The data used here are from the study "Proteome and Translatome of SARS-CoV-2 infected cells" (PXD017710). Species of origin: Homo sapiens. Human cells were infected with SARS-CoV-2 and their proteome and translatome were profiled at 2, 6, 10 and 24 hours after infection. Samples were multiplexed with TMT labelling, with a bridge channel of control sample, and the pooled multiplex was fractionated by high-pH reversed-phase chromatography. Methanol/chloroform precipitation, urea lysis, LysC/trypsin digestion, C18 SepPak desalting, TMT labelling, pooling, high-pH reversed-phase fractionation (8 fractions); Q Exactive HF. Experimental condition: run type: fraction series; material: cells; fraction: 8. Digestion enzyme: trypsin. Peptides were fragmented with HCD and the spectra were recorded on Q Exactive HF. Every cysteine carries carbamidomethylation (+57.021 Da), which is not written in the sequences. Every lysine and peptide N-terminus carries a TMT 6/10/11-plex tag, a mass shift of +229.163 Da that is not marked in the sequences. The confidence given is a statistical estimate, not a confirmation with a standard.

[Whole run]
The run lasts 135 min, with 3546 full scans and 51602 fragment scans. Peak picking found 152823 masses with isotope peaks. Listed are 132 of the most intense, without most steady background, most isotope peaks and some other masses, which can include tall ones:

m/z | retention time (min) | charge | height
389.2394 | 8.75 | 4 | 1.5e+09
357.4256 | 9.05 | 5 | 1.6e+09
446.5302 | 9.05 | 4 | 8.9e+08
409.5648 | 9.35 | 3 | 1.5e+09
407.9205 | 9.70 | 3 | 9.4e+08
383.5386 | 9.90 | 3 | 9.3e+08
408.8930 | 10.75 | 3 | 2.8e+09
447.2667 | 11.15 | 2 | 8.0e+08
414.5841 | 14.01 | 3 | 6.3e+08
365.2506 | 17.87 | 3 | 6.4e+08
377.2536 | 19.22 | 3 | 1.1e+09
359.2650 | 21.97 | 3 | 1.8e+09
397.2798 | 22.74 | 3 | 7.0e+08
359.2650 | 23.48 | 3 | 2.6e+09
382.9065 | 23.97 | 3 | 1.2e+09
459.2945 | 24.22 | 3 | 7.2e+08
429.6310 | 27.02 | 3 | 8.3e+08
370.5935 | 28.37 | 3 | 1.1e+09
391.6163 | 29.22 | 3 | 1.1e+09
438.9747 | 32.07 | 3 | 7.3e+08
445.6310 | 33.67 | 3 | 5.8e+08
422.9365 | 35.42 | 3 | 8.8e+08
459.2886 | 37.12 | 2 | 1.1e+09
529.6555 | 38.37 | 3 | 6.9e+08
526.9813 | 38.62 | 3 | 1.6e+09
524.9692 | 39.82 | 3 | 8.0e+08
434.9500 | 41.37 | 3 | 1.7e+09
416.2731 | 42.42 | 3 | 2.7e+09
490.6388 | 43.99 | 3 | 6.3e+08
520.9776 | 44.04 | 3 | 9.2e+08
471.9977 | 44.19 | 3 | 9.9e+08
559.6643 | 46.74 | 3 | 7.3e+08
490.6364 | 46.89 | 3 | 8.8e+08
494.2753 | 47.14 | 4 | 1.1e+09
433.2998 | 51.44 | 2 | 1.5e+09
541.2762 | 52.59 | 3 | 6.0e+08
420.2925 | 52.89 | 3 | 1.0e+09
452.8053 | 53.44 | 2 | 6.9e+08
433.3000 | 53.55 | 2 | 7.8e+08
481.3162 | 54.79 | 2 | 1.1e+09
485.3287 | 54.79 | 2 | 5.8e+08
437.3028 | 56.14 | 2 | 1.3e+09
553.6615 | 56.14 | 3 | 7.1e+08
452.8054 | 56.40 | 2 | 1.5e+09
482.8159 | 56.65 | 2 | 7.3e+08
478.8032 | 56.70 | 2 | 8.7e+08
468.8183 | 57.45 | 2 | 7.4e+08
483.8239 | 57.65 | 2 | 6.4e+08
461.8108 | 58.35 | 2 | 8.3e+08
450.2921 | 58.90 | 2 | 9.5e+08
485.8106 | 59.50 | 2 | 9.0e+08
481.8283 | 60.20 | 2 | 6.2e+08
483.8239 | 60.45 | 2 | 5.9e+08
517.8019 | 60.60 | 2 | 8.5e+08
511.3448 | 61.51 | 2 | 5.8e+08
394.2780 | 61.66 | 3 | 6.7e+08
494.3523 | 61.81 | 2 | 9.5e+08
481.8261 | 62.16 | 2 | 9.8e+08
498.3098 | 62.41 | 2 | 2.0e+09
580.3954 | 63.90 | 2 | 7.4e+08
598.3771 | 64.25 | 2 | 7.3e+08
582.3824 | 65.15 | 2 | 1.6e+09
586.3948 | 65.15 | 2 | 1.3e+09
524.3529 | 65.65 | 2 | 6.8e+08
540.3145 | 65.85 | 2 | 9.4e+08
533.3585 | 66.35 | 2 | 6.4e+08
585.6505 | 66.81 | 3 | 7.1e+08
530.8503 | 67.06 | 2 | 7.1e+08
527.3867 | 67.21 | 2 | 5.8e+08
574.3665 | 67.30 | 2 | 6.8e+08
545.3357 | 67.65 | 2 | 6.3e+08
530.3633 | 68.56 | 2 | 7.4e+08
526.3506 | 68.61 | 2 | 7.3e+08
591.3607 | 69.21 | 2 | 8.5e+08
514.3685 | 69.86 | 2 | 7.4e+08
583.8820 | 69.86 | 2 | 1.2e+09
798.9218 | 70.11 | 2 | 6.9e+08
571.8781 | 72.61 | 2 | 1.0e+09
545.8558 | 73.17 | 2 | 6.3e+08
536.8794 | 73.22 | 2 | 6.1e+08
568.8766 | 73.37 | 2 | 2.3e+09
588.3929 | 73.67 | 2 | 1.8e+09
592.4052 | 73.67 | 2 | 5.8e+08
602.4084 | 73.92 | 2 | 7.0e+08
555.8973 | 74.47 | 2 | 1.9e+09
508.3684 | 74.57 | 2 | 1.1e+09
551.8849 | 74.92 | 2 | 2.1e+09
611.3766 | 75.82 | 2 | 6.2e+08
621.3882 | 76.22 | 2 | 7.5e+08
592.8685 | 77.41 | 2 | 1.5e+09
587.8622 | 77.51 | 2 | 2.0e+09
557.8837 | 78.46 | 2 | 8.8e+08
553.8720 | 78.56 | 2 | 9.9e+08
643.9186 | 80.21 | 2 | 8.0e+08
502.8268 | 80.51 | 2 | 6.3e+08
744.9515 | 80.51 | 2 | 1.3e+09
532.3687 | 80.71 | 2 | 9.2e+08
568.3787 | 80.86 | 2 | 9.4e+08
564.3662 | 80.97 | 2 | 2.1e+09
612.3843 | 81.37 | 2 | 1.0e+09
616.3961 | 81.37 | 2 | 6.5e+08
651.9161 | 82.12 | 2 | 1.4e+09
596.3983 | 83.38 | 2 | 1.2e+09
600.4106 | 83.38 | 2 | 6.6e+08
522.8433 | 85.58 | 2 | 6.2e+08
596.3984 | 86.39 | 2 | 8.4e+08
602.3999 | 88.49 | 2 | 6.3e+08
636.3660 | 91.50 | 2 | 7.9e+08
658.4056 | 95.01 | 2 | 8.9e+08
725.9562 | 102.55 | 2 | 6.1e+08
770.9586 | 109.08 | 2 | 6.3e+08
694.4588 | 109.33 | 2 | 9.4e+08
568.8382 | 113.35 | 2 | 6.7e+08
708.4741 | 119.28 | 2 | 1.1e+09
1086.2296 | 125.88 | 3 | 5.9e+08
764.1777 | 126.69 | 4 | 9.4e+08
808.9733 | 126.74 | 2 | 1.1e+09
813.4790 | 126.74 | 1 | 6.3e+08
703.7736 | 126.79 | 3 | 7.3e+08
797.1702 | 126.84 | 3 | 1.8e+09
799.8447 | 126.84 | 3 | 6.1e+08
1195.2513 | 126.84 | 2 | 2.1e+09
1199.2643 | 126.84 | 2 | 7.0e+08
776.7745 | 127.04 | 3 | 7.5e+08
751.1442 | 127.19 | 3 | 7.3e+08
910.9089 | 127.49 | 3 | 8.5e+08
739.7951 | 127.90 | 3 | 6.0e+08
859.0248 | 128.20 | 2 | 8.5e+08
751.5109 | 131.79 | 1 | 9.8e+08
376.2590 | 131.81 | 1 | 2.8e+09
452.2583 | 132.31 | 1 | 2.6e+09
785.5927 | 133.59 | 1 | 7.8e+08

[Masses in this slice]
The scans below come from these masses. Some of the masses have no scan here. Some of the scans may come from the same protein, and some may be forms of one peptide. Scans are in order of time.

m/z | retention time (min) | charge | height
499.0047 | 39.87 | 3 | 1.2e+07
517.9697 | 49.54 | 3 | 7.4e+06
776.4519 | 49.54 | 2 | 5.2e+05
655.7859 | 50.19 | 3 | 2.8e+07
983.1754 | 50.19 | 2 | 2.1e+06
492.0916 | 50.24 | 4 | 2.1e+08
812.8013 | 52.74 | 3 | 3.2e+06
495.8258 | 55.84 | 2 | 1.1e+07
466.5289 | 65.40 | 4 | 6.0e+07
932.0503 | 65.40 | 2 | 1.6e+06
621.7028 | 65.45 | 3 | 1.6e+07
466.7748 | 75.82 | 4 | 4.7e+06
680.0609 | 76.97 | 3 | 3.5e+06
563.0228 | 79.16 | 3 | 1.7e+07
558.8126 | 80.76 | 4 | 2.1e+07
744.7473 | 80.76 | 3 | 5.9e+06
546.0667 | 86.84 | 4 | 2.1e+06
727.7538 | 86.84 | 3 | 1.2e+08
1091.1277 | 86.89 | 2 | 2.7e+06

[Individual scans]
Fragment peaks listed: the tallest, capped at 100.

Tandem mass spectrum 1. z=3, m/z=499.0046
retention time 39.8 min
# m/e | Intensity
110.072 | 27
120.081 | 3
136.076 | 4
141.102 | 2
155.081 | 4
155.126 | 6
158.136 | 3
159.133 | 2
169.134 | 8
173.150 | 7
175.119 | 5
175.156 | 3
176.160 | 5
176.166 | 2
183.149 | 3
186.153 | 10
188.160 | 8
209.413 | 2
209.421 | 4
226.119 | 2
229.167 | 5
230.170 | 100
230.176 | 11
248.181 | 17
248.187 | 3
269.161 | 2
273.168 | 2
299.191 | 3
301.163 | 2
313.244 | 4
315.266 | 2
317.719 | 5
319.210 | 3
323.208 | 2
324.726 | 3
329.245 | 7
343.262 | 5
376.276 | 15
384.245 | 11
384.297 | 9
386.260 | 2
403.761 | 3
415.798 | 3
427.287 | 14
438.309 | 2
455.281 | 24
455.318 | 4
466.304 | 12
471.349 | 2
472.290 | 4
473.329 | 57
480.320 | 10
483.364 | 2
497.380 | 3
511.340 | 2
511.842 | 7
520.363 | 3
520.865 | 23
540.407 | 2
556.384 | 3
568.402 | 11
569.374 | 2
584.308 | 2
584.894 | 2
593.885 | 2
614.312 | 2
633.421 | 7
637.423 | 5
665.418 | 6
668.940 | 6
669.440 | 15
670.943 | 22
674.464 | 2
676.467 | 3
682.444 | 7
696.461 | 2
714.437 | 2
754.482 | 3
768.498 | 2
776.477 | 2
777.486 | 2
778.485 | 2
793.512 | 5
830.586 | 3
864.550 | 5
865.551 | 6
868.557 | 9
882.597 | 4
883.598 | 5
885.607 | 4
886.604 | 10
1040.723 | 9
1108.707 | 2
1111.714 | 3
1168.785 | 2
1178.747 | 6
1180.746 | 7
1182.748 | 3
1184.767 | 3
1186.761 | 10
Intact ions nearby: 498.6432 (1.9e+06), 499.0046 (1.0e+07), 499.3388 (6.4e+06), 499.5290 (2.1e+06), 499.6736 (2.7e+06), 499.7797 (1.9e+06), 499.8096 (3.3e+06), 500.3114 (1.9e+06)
Possible identities:
1. PGAPLKPK (confident, 99%)
From: Filamin-B (FLNB, O75369)
Marked peaks: 376.276 y1, 473.329 y2, 830.586 y3, 415.798 y3^2, 1040.723 y5, 520.865 y5^2, 556.384 y6^2, 1168.785 y7, 584.894 y7^2, 384.245 b2, 455.281 b3, 665.418 b5, 511.842 b6^2, 455.318 y2-H2O, 427.287 a3, 637.423 a5, 226.119 int(GAP), 568.402 int(PLK), 230.170 intact tag

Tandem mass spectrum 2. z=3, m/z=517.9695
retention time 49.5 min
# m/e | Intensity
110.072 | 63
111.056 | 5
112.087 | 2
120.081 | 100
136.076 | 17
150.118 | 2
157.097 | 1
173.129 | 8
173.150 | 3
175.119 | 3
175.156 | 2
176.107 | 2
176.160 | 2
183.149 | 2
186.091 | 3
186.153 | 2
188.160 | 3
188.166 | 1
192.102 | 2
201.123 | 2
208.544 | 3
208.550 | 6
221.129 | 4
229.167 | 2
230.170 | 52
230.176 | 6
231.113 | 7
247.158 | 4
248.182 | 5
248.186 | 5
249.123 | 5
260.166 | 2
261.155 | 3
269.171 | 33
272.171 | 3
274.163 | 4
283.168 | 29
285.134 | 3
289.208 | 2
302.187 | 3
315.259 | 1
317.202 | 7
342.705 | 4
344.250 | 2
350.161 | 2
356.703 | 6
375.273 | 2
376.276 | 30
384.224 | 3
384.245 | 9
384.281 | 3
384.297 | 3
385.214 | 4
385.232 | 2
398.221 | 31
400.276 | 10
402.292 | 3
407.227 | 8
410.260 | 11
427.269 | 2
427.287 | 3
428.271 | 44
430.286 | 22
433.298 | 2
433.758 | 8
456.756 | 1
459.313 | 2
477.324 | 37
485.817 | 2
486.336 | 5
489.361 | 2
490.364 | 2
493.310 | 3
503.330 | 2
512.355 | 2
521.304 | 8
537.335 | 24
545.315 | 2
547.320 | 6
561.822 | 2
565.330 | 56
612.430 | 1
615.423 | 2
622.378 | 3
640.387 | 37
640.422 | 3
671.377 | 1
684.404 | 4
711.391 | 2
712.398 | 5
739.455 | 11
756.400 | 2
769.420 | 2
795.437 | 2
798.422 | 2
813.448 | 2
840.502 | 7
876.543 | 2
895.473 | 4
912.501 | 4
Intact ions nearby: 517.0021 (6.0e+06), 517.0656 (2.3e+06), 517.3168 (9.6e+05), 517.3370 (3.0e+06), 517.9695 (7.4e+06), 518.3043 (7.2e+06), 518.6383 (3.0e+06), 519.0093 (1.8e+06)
Possible identities:
1. PTHFTVYTK (confident, 99%)
From: Filamin-B (FLNB, O75369)
Marked peaks: 376.276 y1, 477.324 y2, 640.387 y3, 739.455 y4, 840.502 y5, 428.271 b2, 565.330 b3, 283.168 b3^2, 712.398 b4, 356.703 b4^2, 813.448 b5, 407.227 b5^2, 456.756 b6^2, 459.313 y2-H2O, 622.378 y3-H2O, 410.260 b2-H2O, 547.320 b3-H2O, 274.163 b3-H2O^2, 795.437 b5-H2O, 398.221 b5-H2O^2, 400.276 a2, 537.335 a3, 684.404 a4, 173.129 int(TV-CO), 201.123 int(TV), 221.129 int(FT-CO), 231.113 int(FT-H2O), 249.123 int(FT), 285.134 int(HF), 110.072 H immonium, 120.081 F immonium, 136.076 Y immonium, 230.170 intact tag

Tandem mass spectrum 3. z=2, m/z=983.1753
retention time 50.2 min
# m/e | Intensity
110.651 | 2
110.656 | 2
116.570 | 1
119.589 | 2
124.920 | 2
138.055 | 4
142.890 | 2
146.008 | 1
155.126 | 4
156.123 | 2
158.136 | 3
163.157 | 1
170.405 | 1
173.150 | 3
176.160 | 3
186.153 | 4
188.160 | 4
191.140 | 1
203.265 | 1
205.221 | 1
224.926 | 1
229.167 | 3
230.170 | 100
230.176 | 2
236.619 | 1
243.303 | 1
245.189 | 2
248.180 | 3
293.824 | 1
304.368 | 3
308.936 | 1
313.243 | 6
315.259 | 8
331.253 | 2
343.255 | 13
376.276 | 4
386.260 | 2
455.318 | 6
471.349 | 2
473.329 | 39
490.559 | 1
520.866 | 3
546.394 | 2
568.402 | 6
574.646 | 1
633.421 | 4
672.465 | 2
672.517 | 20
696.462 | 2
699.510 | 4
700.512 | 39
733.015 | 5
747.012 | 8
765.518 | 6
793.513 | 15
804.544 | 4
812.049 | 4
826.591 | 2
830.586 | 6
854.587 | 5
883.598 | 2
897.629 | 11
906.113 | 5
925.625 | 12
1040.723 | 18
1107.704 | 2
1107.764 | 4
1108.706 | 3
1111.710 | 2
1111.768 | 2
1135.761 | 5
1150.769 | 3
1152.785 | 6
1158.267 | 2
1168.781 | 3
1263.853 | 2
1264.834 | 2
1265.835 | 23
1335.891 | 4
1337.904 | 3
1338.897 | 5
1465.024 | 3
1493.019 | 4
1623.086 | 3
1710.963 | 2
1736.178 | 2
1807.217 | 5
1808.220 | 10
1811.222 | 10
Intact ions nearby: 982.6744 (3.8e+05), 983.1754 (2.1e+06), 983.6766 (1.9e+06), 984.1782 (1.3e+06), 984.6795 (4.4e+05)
Compared with scan 1, this peptide measures about 470.34 Da heavier. The peaks in common include scan 1's y1, y2, y3, y5, y5^2 and y7. Moved by the same mass, divided by the ion's charge: scan 1's b2 to 854.587 (b4 here), b3 to 925.625 (b5 here), b5 to 1135.761 (b7 here), b6^2 to 747.012 (b8^2 here).
Possible identities:
1. LKPGAPLKPK (confident, 99%)
From: Filamin-B (FLNB, O75369)
Marked peaks: 376.276 y1, 473.329 y2, 830.586 y3, 1040.723 y5, 520.866 y5^2, 1111.768 y6, 1168.781 y7, 1265.835 y8, 633.421 y8^2, 1623.086 y9, 812.049 y9^2, 343.255 b1, 700.512 b2, 854.587 b4, 925.625 b5, 1135.761 b7, 1493.019 b8, 747.012 b8^2, 455.318 y2-H2O, 315.259 a1, 672.517 a2, 826.591 a4, 897.629 a5, 1107.764 a7, 1465.024 a8, 471.349 int(LK), 568.402 int(PLK), 793.513 int(PGAPLK), 230.170 intact tag

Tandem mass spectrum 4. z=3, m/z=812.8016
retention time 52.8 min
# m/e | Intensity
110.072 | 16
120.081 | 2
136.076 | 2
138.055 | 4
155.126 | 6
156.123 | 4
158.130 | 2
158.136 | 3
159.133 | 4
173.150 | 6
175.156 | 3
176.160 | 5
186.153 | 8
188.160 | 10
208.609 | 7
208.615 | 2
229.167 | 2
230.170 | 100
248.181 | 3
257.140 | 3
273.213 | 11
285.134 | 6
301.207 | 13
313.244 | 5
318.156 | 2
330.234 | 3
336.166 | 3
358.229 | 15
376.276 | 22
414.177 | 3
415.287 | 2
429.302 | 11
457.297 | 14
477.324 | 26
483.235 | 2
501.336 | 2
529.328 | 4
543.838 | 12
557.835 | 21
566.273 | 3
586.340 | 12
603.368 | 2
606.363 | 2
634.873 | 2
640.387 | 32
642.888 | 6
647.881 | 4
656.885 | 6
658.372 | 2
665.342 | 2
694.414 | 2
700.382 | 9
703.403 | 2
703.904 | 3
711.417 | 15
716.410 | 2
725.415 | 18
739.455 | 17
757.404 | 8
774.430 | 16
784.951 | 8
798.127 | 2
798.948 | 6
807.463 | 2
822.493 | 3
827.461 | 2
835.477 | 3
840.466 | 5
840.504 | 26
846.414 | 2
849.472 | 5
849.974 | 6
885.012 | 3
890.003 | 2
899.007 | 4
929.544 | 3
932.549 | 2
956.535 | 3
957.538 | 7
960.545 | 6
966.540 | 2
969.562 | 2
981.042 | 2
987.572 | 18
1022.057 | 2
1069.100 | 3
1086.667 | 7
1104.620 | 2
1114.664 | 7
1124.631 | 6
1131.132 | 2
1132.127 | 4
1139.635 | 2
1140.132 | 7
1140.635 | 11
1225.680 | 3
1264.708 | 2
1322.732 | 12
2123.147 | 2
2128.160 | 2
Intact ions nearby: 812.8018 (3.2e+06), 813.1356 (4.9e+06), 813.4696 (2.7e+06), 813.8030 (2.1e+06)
Compared with scan 2, this peptide measures about 884.50 Da heavier. The peaks in common include scan 2's y1, y2, y3, y4 and y5. Moved by the same mass, divided by the ion's charge: scan 2's b3^2 to 725.415 (b10^2 here), b4^2 to 798.948 (b11^2 here), b5^2 to 849.472 (b12^2 here), b6^2 to 899.007 (b13^2 here).
Possible identities:
1. AGVENGKPTHFTVYTK (confident, 99%)
From: Filamin-B (FLNB, O75369)
Marked peaks: 376.276 y1, 477.324 y2, 640.387 y3, 739.455 y4, 840.504 y5, 987.572 y6, 1124.631 y7, 1225.680 y8, 1322.732 y9, 301.207 b1, 358.229 b2, 457.297 b3, 586.340 b4, 700.382 b5, 757.404 b6, 1114.664 b7, 557.835 b7^2, 606.363 b8^2, 656.885 b9^2, 725.415 b10^2, 798.948 b11^2, 849.472 b12^2, 899.007 b13^2, 822.493 y5-H2O, 969.562 y6-H2O, 647.881 b9-H2O^2, 716.410 b10-H2O^2, 840.466 b12-H2O^2, 890.003 b13-H2O^2, 1022.057 b15-H2O^2, 273.213 a1, 330.234 a2, 429.302 a3, 1086.667 a7, 257.140 int(HF-CO), 285.134 int(HF), 318.156 int(PTH-H2O), 336.166 int(PTH), 415.287 int(GK), 483.235 int(PTHF), 529.328 int(NGK), 658.372 int(ENGK), 110.072 H immonium, 120.081 F immonium, 136.076 Y immonium, 230.170 intact tag, 849.974 b12^2 iso1

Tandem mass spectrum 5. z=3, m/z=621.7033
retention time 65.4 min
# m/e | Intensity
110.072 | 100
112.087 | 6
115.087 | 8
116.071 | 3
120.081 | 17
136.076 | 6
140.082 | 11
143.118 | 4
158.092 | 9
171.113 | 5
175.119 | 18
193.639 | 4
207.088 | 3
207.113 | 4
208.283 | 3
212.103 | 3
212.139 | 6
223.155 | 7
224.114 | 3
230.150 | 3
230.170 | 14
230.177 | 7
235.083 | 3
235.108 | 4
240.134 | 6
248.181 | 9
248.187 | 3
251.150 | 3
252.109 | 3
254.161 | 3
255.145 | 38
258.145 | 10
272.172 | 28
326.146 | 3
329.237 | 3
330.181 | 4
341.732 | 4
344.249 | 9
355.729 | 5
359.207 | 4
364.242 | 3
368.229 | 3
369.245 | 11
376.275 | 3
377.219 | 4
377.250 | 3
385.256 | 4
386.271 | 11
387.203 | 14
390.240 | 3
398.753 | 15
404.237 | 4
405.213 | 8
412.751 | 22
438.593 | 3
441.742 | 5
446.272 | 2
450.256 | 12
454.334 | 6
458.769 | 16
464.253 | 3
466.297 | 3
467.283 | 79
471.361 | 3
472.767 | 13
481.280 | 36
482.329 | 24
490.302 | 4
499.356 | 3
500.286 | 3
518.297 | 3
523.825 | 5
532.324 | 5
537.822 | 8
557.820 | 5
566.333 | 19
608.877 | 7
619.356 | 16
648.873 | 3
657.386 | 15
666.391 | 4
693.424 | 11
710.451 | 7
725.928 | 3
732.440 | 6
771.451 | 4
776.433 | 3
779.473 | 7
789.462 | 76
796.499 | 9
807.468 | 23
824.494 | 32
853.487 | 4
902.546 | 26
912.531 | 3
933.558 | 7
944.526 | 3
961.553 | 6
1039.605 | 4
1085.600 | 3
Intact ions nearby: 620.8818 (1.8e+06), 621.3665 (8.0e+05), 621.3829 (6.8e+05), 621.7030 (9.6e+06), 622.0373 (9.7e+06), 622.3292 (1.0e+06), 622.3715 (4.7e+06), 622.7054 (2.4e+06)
Possible identities:
1. RLPNNHIGISFIPR (confident, 99%)
From: Filamin-B (FLNB, O75369)
Marked peaks: 175.119 y1, 272.172 y2, 385.256 y3, 532.324 y4, 619.356 y5, 732.440 y6, 789.462 y7, 902.546 y8, 1039.605 y9, 386.271 b1, 193.639 b1^2, 499.356 b2, 710.451 b4, 355.729 b4^2, 824.494 b5, 412.751 b5^2, 961.553 b6, 481.280 b6^2, 537.822 b7^2, 566.333 b8^2, 666.391 b10^2, 158.092 y1-NH3, 254.161 y2-H2O, 255.145 y2-NH3, 368.229 y3-NH3, 771.451 y7-H2O, 482.329 b2-NH3, 693.424 b4-NH3, 807.468 b5-NH3, 404.237 b5-NH3^2, 944.526 b6-NH3, 472.767 b6-NH3^2, 557.820 b8-NH3^2, 657.386 b10-H2O^2, 471.361 a2, 796.499 a5, 933.558 a6, 143.118 int(IG-CO), 171.113 int(IG), 207.113 int(SF-CO), 212.103 int(PN), 223.155 int(HI-CO), 224.114 int(NH-CO), 235.108 int(SF), 240.134 int(GIS-H2O), 251.150 int(HI), 252.109 int(NH), 258.145 int(GIS), 326.146 int(PNN), 405.213 int(GISF), 110.072 H immonium, 112.087 R-NH3 immonium, 120.081 F immonium, 230.170 intact tag

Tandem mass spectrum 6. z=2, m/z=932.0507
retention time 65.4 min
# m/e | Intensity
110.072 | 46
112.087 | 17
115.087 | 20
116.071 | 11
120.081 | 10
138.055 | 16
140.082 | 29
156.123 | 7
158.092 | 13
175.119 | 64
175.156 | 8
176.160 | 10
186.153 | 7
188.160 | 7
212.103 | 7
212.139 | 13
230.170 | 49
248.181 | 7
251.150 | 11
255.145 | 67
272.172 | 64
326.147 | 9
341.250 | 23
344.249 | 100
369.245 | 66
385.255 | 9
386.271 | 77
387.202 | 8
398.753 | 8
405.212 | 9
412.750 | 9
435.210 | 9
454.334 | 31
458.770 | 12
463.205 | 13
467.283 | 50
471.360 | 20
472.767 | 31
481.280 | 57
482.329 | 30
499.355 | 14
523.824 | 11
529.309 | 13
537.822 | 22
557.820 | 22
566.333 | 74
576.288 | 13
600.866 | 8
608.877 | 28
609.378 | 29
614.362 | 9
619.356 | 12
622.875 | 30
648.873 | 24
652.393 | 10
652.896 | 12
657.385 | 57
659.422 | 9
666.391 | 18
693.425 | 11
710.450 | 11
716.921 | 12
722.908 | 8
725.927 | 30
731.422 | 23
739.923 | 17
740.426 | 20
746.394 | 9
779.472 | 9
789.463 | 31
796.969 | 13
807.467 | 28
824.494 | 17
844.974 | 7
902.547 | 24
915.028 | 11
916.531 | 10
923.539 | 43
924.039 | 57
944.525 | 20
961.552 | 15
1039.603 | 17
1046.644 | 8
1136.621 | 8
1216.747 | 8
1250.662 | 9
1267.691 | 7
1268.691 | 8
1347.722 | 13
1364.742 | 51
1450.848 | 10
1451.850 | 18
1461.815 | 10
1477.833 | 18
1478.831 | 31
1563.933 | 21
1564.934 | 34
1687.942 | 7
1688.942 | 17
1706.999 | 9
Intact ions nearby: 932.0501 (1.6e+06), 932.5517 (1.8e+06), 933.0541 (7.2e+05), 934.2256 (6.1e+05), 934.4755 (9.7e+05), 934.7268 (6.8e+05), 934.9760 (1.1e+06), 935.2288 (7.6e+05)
The same neutral mass as scan 5, in a different charge state and at about the same time. The peaks in common include that scan's b10^2, y1, y2, y3, y5, y7, y8 and y9.
Possible identities:
1. RLPNNHIGISFIPR (confident, 99%)
From: Filamin-B (FLNB, O75369)
Marked peaks: 175.119 y1, 272.172 y2, 385.255 y3, 619.356 y5, 789.463 y7, 902.547 y8, 1039.603 y9, 1267.691 y11, 1364.742 y12, 1477.833 y13, 386.271 b1, 499.355 b2, 710.450 b4, 824.494 b5, 961.552 b6, 537.822 b7^2, 566.333 b8^2, 622.875 b9^2, 666.391 b10^2, 1478.831 b11, 739.923 b11^2, 158.092 y1-NH3, 255.145 y2-NH3, 1136.621 y10-NH3, 1250.662 y11-NH3, 1347.722 y12-NH3, 482.329 b2-NH3, 693.425 b4-NH3, 807.467 b5-NH3, 944.525 b6-NH3, 529.309 b7-NH3^2, 557.820 b8-NH3^2, 614.362 b9-NH3^2, 657.385 b10-H2O^2, 1461.815 b11-NH3, 471.360 a2, 1450.848 a11, 923.539 precursor-NH3^2, 212.103 int(PN), 251.150 int(HI), 326.147 int(PNN), 405.212 int(GISF), 463.205 int(PNNH), 576.288 int(PNNHI), 110.072 H immonium, 112.087 R-NH3 immonium, 120.081 F immonium, 230.170 intact tag, 740.426 b11^2 iso1, 924.039 precursor-NH3^2 iso1, 1268.691 y11 iso1, 1451.850 a11 iso1

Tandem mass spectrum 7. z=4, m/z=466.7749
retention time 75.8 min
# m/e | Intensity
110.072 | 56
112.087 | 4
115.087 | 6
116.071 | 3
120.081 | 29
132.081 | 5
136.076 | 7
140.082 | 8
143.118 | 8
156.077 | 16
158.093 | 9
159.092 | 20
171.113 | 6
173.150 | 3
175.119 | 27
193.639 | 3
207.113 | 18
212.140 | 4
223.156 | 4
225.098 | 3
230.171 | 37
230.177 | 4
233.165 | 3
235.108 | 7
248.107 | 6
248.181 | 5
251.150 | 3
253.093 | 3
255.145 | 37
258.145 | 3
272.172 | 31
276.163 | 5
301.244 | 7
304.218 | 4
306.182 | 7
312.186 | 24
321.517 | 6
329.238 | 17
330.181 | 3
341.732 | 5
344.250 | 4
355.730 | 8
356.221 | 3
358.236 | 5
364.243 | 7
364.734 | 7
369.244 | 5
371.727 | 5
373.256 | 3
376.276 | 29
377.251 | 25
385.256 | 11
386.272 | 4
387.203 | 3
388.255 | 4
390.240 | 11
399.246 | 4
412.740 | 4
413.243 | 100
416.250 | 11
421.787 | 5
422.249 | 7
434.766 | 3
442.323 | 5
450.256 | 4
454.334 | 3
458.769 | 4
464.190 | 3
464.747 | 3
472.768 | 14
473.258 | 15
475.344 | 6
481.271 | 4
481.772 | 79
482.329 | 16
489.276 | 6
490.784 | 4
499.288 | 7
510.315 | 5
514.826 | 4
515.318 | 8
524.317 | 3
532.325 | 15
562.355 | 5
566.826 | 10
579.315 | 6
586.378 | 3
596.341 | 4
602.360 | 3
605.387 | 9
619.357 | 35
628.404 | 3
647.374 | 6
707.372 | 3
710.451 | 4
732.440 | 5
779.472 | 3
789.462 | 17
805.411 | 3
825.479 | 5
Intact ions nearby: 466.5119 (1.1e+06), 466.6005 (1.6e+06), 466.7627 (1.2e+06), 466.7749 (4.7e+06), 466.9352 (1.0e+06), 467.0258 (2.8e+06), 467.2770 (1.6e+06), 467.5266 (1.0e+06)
Against scan 5, this peptide measures about 0.98 Da heavier. Recurring here: scan 5's b4^2, y1, y2, y3, y4, y5, y6 and y7. Moved by the same mass, divided by the ion's charge: scan 5's b5 to 825.479, b5^2 to 413.243, b6^2 to 481.772, b8^2 to 566.826.
Possible identities:
1. RLPNN[+0.9840]HIGISFIPR (probable, 90%)
2. RLPN[+0.9840]NHIGISFIPR (unlikely, 10%)
From: Filamin-B (FLNB, O75369)
Marked peaks under the best match: 175.119 y1, 272.172 y2, 385.256 y3, 532.325 y4, 619.357 y5, 732.440 y6, 789.462 y7, 386.272 b1, 193.639 b1^2, 710.451 b4, 355.730 b4^2, 825.479 b5, 413.243 b5^2, 481.772 b6^2, 321.517 b6^3, 566.826 b8^2, 158.093 y1-NH3, 255.145 y2-NH3, 482.329 b2-NH3, 472.768 b6-H2O^2, 473.258 b6-NH3^2, 143.118 int(IG-CO), 171.113 int(IG), 207.113 int(SF-CO), 223.156 int(HI-CO), 225.098 int(N[+0.9840]H-CO), 235.108 int(SF), 251.150 int(HI), 253.093 int(N[+0.9840]H), 258.145 int(GIS), 464.190 int(PNN[+0.9840]H), 110.072 H immonium, 112.087 R-NH3 immonium, 120.081 F immonium, 230.171 intact tag

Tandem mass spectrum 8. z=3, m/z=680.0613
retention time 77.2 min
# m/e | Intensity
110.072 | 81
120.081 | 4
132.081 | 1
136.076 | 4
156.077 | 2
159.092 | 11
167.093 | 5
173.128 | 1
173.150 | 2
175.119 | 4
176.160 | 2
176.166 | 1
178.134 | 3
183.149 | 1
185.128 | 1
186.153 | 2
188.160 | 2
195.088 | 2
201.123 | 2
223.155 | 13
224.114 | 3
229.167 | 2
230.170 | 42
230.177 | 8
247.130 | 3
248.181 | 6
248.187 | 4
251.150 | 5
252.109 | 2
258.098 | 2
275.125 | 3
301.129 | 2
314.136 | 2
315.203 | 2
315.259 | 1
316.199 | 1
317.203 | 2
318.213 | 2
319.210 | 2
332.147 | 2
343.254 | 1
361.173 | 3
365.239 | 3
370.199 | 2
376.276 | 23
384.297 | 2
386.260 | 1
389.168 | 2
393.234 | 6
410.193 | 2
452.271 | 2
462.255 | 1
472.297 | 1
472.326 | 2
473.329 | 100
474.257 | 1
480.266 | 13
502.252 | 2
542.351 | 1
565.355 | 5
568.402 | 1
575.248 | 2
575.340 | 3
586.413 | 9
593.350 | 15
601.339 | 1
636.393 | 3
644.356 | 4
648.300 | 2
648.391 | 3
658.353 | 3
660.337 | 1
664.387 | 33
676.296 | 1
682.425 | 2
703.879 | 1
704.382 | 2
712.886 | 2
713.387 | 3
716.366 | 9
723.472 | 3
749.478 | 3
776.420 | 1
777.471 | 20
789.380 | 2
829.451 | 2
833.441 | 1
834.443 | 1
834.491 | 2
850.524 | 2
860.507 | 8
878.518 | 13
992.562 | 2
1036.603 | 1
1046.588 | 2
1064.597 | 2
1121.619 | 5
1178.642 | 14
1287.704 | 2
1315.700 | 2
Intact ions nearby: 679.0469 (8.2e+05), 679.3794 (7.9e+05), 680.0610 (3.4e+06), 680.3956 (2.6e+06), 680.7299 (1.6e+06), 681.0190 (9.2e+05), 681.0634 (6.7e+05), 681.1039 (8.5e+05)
Possible identities:
1. YSIAITWGGHHIPK (confident, 99%)
From: Filamin-B (FLNB, O75369)
Marked peaks: 376.276 y1, 473.329 y2, 586.413 y3, 723.472 y4, 393.234 b1, 480.266 b2, 593.350 b3, 664.387 b4, 777.471 b5, 878.518 b6, 1064.597 b7, 1121.619 b8, 1178.642 b9, 1315.700 b10, 658.353 b10^2, 568.402 y3-H2O, 462.255 b2-H2O, 575.340 b3-H2O, 860.507 b6-H2O, 1046.588 b7-H2O, 365.239 a1, 452.271 a2, 565.355 a3, 636.393 a4, 749.478 a5, 850.524 a6, 1036.603 a7, 1287.704 a10, 167.093 int(GH-CO), 173.128 int(SI-CO), 185.128 int(IA), 195.088 int(GH), 201.123 int(SI), 223.155 int(HI-CO), 247.130 int(HH-CO), 251.150 int(HI), 252.109 int(GGH), 275.125 int(HH), 301.129 int(WGG), 332.147 int(GHH), 389.168 int(GGHH), 110.072 H immonium, 136.076 Y immonium, 159.092 W immonium, 230.170 intact tag

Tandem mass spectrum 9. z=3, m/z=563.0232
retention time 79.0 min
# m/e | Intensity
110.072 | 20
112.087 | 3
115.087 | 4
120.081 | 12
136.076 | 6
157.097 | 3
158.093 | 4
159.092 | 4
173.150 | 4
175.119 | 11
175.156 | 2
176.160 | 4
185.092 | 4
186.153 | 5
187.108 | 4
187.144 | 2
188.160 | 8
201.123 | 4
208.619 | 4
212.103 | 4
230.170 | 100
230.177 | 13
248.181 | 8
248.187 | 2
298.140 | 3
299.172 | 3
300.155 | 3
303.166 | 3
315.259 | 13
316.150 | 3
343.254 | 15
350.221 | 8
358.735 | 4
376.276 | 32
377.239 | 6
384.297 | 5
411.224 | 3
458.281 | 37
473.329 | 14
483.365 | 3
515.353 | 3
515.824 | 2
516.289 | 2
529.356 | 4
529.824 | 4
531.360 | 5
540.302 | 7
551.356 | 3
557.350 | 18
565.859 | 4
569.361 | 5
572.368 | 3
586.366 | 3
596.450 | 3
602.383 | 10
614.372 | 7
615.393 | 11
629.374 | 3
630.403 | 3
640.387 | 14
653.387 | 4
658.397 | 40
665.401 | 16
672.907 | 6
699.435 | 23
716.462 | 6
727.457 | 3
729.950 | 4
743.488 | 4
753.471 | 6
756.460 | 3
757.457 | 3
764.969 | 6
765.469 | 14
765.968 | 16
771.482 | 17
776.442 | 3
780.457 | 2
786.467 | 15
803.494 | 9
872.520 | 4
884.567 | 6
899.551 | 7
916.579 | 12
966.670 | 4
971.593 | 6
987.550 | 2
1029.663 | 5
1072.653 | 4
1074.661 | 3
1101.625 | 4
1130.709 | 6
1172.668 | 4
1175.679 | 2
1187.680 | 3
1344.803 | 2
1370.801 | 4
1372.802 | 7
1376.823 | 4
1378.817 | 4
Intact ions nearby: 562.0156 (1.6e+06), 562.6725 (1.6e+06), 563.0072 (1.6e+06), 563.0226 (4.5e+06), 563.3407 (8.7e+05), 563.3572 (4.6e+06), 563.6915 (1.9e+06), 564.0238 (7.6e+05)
Possible identities:
1. LDVTILSPSRK (confident, 99%)
From: Filamin-B (FLNB, O75369)
Marked peaks: 376.276 y1, 716.462 y4, 358.735 y4^2, 803.494 y5, 916.579 y6, 1029.663 y7, 1130.709 y8, 565.859 y8^2, 615.393 y9^2, 1344.803 y10, 672.907 y10^2, 343.254 b1, 458.281 b2, 557.350 b3, 658.397 b4, 771.482 b5, 884.567 b6, 971.593 b7, 515.353 y2-NH3, 602.383 y3-NH3, 699.435 y4-NH3, 350.221 y4-NH3^2, 786.467 y5-NH3, 899.551 y6-NH3, 640.387 b4-H2O, 753.471 b5-H2O, 315.259 a1, 529.356 a3, 630.403 a4, 743.488 a5, 157.097 int(SP-CO), 185.092 int(SP), 201.123 int(VT), 298.140 int(DVT-H2O), 316.150 int(DVT), 112.087 R-NH3 immonium, 230.170 intact tag

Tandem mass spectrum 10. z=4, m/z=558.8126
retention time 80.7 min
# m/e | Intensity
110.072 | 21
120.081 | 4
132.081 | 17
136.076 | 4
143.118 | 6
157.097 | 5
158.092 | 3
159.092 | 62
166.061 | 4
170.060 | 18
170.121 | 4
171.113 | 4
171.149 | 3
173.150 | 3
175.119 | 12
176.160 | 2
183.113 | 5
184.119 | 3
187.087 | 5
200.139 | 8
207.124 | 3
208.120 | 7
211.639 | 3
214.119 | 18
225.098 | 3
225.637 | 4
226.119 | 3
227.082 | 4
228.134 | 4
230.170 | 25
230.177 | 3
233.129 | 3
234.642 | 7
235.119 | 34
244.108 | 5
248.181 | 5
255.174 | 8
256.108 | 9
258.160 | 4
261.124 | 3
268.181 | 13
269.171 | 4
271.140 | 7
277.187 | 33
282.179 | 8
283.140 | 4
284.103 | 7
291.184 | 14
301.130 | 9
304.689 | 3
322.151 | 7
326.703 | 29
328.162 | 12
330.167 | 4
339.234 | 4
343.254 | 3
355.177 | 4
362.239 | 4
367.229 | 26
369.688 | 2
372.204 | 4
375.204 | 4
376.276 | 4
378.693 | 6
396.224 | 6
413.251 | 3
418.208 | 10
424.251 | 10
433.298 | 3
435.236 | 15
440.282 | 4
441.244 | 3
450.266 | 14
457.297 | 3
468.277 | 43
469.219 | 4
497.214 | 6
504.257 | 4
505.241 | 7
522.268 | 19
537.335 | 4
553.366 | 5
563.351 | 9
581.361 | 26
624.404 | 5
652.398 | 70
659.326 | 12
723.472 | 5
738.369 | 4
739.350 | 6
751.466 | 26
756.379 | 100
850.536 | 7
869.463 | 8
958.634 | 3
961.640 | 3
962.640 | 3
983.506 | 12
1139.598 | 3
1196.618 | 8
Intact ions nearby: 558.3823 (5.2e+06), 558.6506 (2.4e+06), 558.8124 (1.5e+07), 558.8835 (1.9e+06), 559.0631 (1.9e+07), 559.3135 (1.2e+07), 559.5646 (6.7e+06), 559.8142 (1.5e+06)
Possible identities:
1. HTIAVVWGGVNIPHSPYR (confident, 99%)
From: Filamin-B (FLNB, O75369)
Marked peaks: 175.119 y1, 435.236 y3, 522.268 y4, 659.326 y5, 330.167 y5^2, 756.379 y6, 378.693 y6^2, 869.463 y7, 983.506 y8, 1139.598 y10, 1196.618 y11, 367.229 b1, 184.119 b1^2, 468.277 b2, 234.642 b2^2, 581.361 b3, 291.184 b3^2, 652.398 b4, 326.703 b4^2, 751.466 b5, 850.536 b6, 158.092 y1-NH3, 418.208 y3-NH3, 504.257 y4-H2O, 505.241 y4-NH3, 738.369 y6-H2O, 739.350 y6-NH3, 369.688 y6-H2O^2, 450.266 b2-H2O, 225.637 b2-H2O^2, 563.351 b3-H2O, 282.179 b3-H2O^2, 339.234 a1, 440.282 a2, 553.366 a3, 624.404 a4, 723.472 a5, 143.118 int(AV-CO), 157.097 int(GV), 171.113 int(AV), 200.139 int(NI-CO), 207.124 int(PH-CO), 214.119 int(VN), 225.098 int(HS), 228.134 int(NI), 233.129 int(PY-CO), 235.119 int(PH), 244.108 int(WG), 261.124 int(PY), 271.140 int(GVN), 301.130 int(WGG), 322.151 int(PHS), 328.162 int(GGVN), 110.072 H immonium, 136.076 Y immonium, 159.092 W immonium, 230.170 intact tag

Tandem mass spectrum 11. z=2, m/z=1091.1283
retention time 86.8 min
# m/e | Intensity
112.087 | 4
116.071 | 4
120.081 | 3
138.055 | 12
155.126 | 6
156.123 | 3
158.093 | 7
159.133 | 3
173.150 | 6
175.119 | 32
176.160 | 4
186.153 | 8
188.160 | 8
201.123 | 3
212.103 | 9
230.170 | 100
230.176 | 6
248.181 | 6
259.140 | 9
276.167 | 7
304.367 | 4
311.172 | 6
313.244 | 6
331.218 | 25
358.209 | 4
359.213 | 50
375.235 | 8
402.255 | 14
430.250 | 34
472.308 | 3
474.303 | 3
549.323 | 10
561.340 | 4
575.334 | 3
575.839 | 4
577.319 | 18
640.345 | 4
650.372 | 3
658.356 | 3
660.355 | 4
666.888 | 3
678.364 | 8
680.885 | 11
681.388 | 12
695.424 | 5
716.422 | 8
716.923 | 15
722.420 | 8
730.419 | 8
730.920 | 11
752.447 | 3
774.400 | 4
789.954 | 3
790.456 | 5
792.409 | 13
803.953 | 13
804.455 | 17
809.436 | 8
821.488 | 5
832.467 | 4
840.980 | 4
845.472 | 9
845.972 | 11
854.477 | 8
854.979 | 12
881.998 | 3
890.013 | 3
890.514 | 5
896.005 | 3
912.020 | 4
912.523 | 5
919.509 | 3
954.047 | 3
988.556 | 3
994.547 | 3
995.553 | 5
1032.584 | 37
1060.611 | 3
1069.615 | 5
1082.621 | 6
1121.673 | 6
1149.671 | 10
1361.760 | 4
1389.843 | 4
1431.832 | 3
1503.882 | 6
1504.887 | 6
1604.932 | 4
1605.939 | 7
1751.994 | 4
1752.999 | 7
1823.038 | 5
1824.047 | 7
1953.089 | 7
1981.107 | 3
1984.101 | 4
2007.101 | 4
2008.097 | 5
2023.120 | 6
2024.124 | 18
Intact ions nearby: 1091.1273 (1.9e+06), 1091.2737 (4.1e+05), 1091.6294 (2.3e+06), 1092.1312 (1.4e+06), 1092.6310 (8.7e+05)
Possible identities:
1. EAFTNKPNVFTVVTR (confident, 99%)
From: Filamin-B (FLNB, O75369)
Marked peaks: 175.119 y1, 276.167 y2, 375.235 y3, 474.303 y4, 722.420 y6, 821.488 y7, 1032.584 y9, 1389.843 y10, 695.424 y10^2, 1503.882 y11, 752.447 y11^2, 1604.932 y12, 1751.994 y13, 1823.038 y14, 912.020 y14^2, 359.213 b1, 430.250 b2, 577.319 b3, 678.364 b4, 792.409 b5, 1149.671 b6, 680.885 b8^2, 730.419 b9^2, 803.953 b10^2, 854.477 b11^2, 158.093 y1-NH3, 259.140 y2-NH3, 358.209 y3-NH3, 804.455 y7-NH3, 660.355 b4-H2O, 774.400 b5-H2O, 845.472 b11-H2O^2, 995.553 b14-NH3^2, 331.218 a1, 402.255 a2, 549.323 a3, 650.372 a4, 1121.673 a6, 1082.621 precursor-NH3^2, 201.123 int(TV), 212.103 int(PN), 311.172 int(PNV), 472.308 int(NK), 658.356 int(PNVFTV), 112.087 R-NH3 immonium, 120.081 F immonium, 230.170 intact tag, 681.388 b8^2 iso1, 730.920 b9^2 iso1, 845.972 b11-H2O^2 iso1, 854.979 b11^2 iso1, 912.523 y14^2 iso1, 1504.887 y11 iso1, 1605.939 y12 iso1, 1752.999 y13 iso1, 1824.047 y14 iso1

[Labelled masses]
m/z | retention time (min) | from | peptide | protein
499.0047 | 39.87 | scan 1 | PGAPLKPK | FLNB
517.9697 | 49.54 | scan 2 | PTHFTVYTK | FLNB
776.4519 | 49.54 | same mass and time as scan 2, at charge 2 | PTHFTVYTK | FLNB
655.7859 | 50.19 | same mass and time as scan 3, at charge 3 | LKPGAPLKPK | FLNB
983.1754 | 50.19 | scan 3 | LKPGAPLKPK | FLNB
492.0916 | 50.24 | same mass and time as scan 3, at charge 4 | LKPGAPLKPK | FLNB
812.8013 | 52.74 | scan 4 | AGVENGKPTHFTVYTK | FLNB
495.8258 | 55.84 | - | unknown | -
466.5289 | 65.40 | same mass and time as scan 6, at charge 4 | RLPNNHIGISFIPR | FLNB
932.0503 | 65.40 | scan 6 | RLPNNHIGISFIPR | FLNB
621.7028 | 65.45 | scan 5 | RLPNNHIGISFIPR | FLNB
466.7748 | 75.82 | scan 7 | RLPNN[+0.9840]HIGISFIPR (site uncertain) | FLNB
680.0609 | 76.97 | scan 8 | YSIAITWGGHHIPK | FLNB
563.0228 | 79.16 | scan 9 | LDVTILSPSRK | FLNB
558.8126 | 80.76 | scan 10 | HTIAVVWGGVNIPHSPYR | FLNB
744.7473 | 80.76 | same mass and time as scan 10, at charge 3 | HTIAVVWGGVNIPHSPYR | FLNB
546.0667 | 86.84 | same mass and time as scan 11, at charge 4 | EAFTNKPNVFTVVTR | FLNB
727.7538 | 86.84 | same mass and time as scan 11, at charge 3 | EAFTNKPNVFTVVTR | FLNB
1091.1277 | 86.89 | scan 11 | EAFTNKPNVFTVVTR | FLNB

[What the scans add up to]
- Scans 1, 2, 3, 4, 5, 6, 7, 8, 9, 10 and 11: 9 peptides of Filamin-B (FLNB, O75369). These scans cover residues 242-251, 523-536, 716-733, 858-873, 977-987, 1340-1354 and 1956-1969 of its 2602 residues.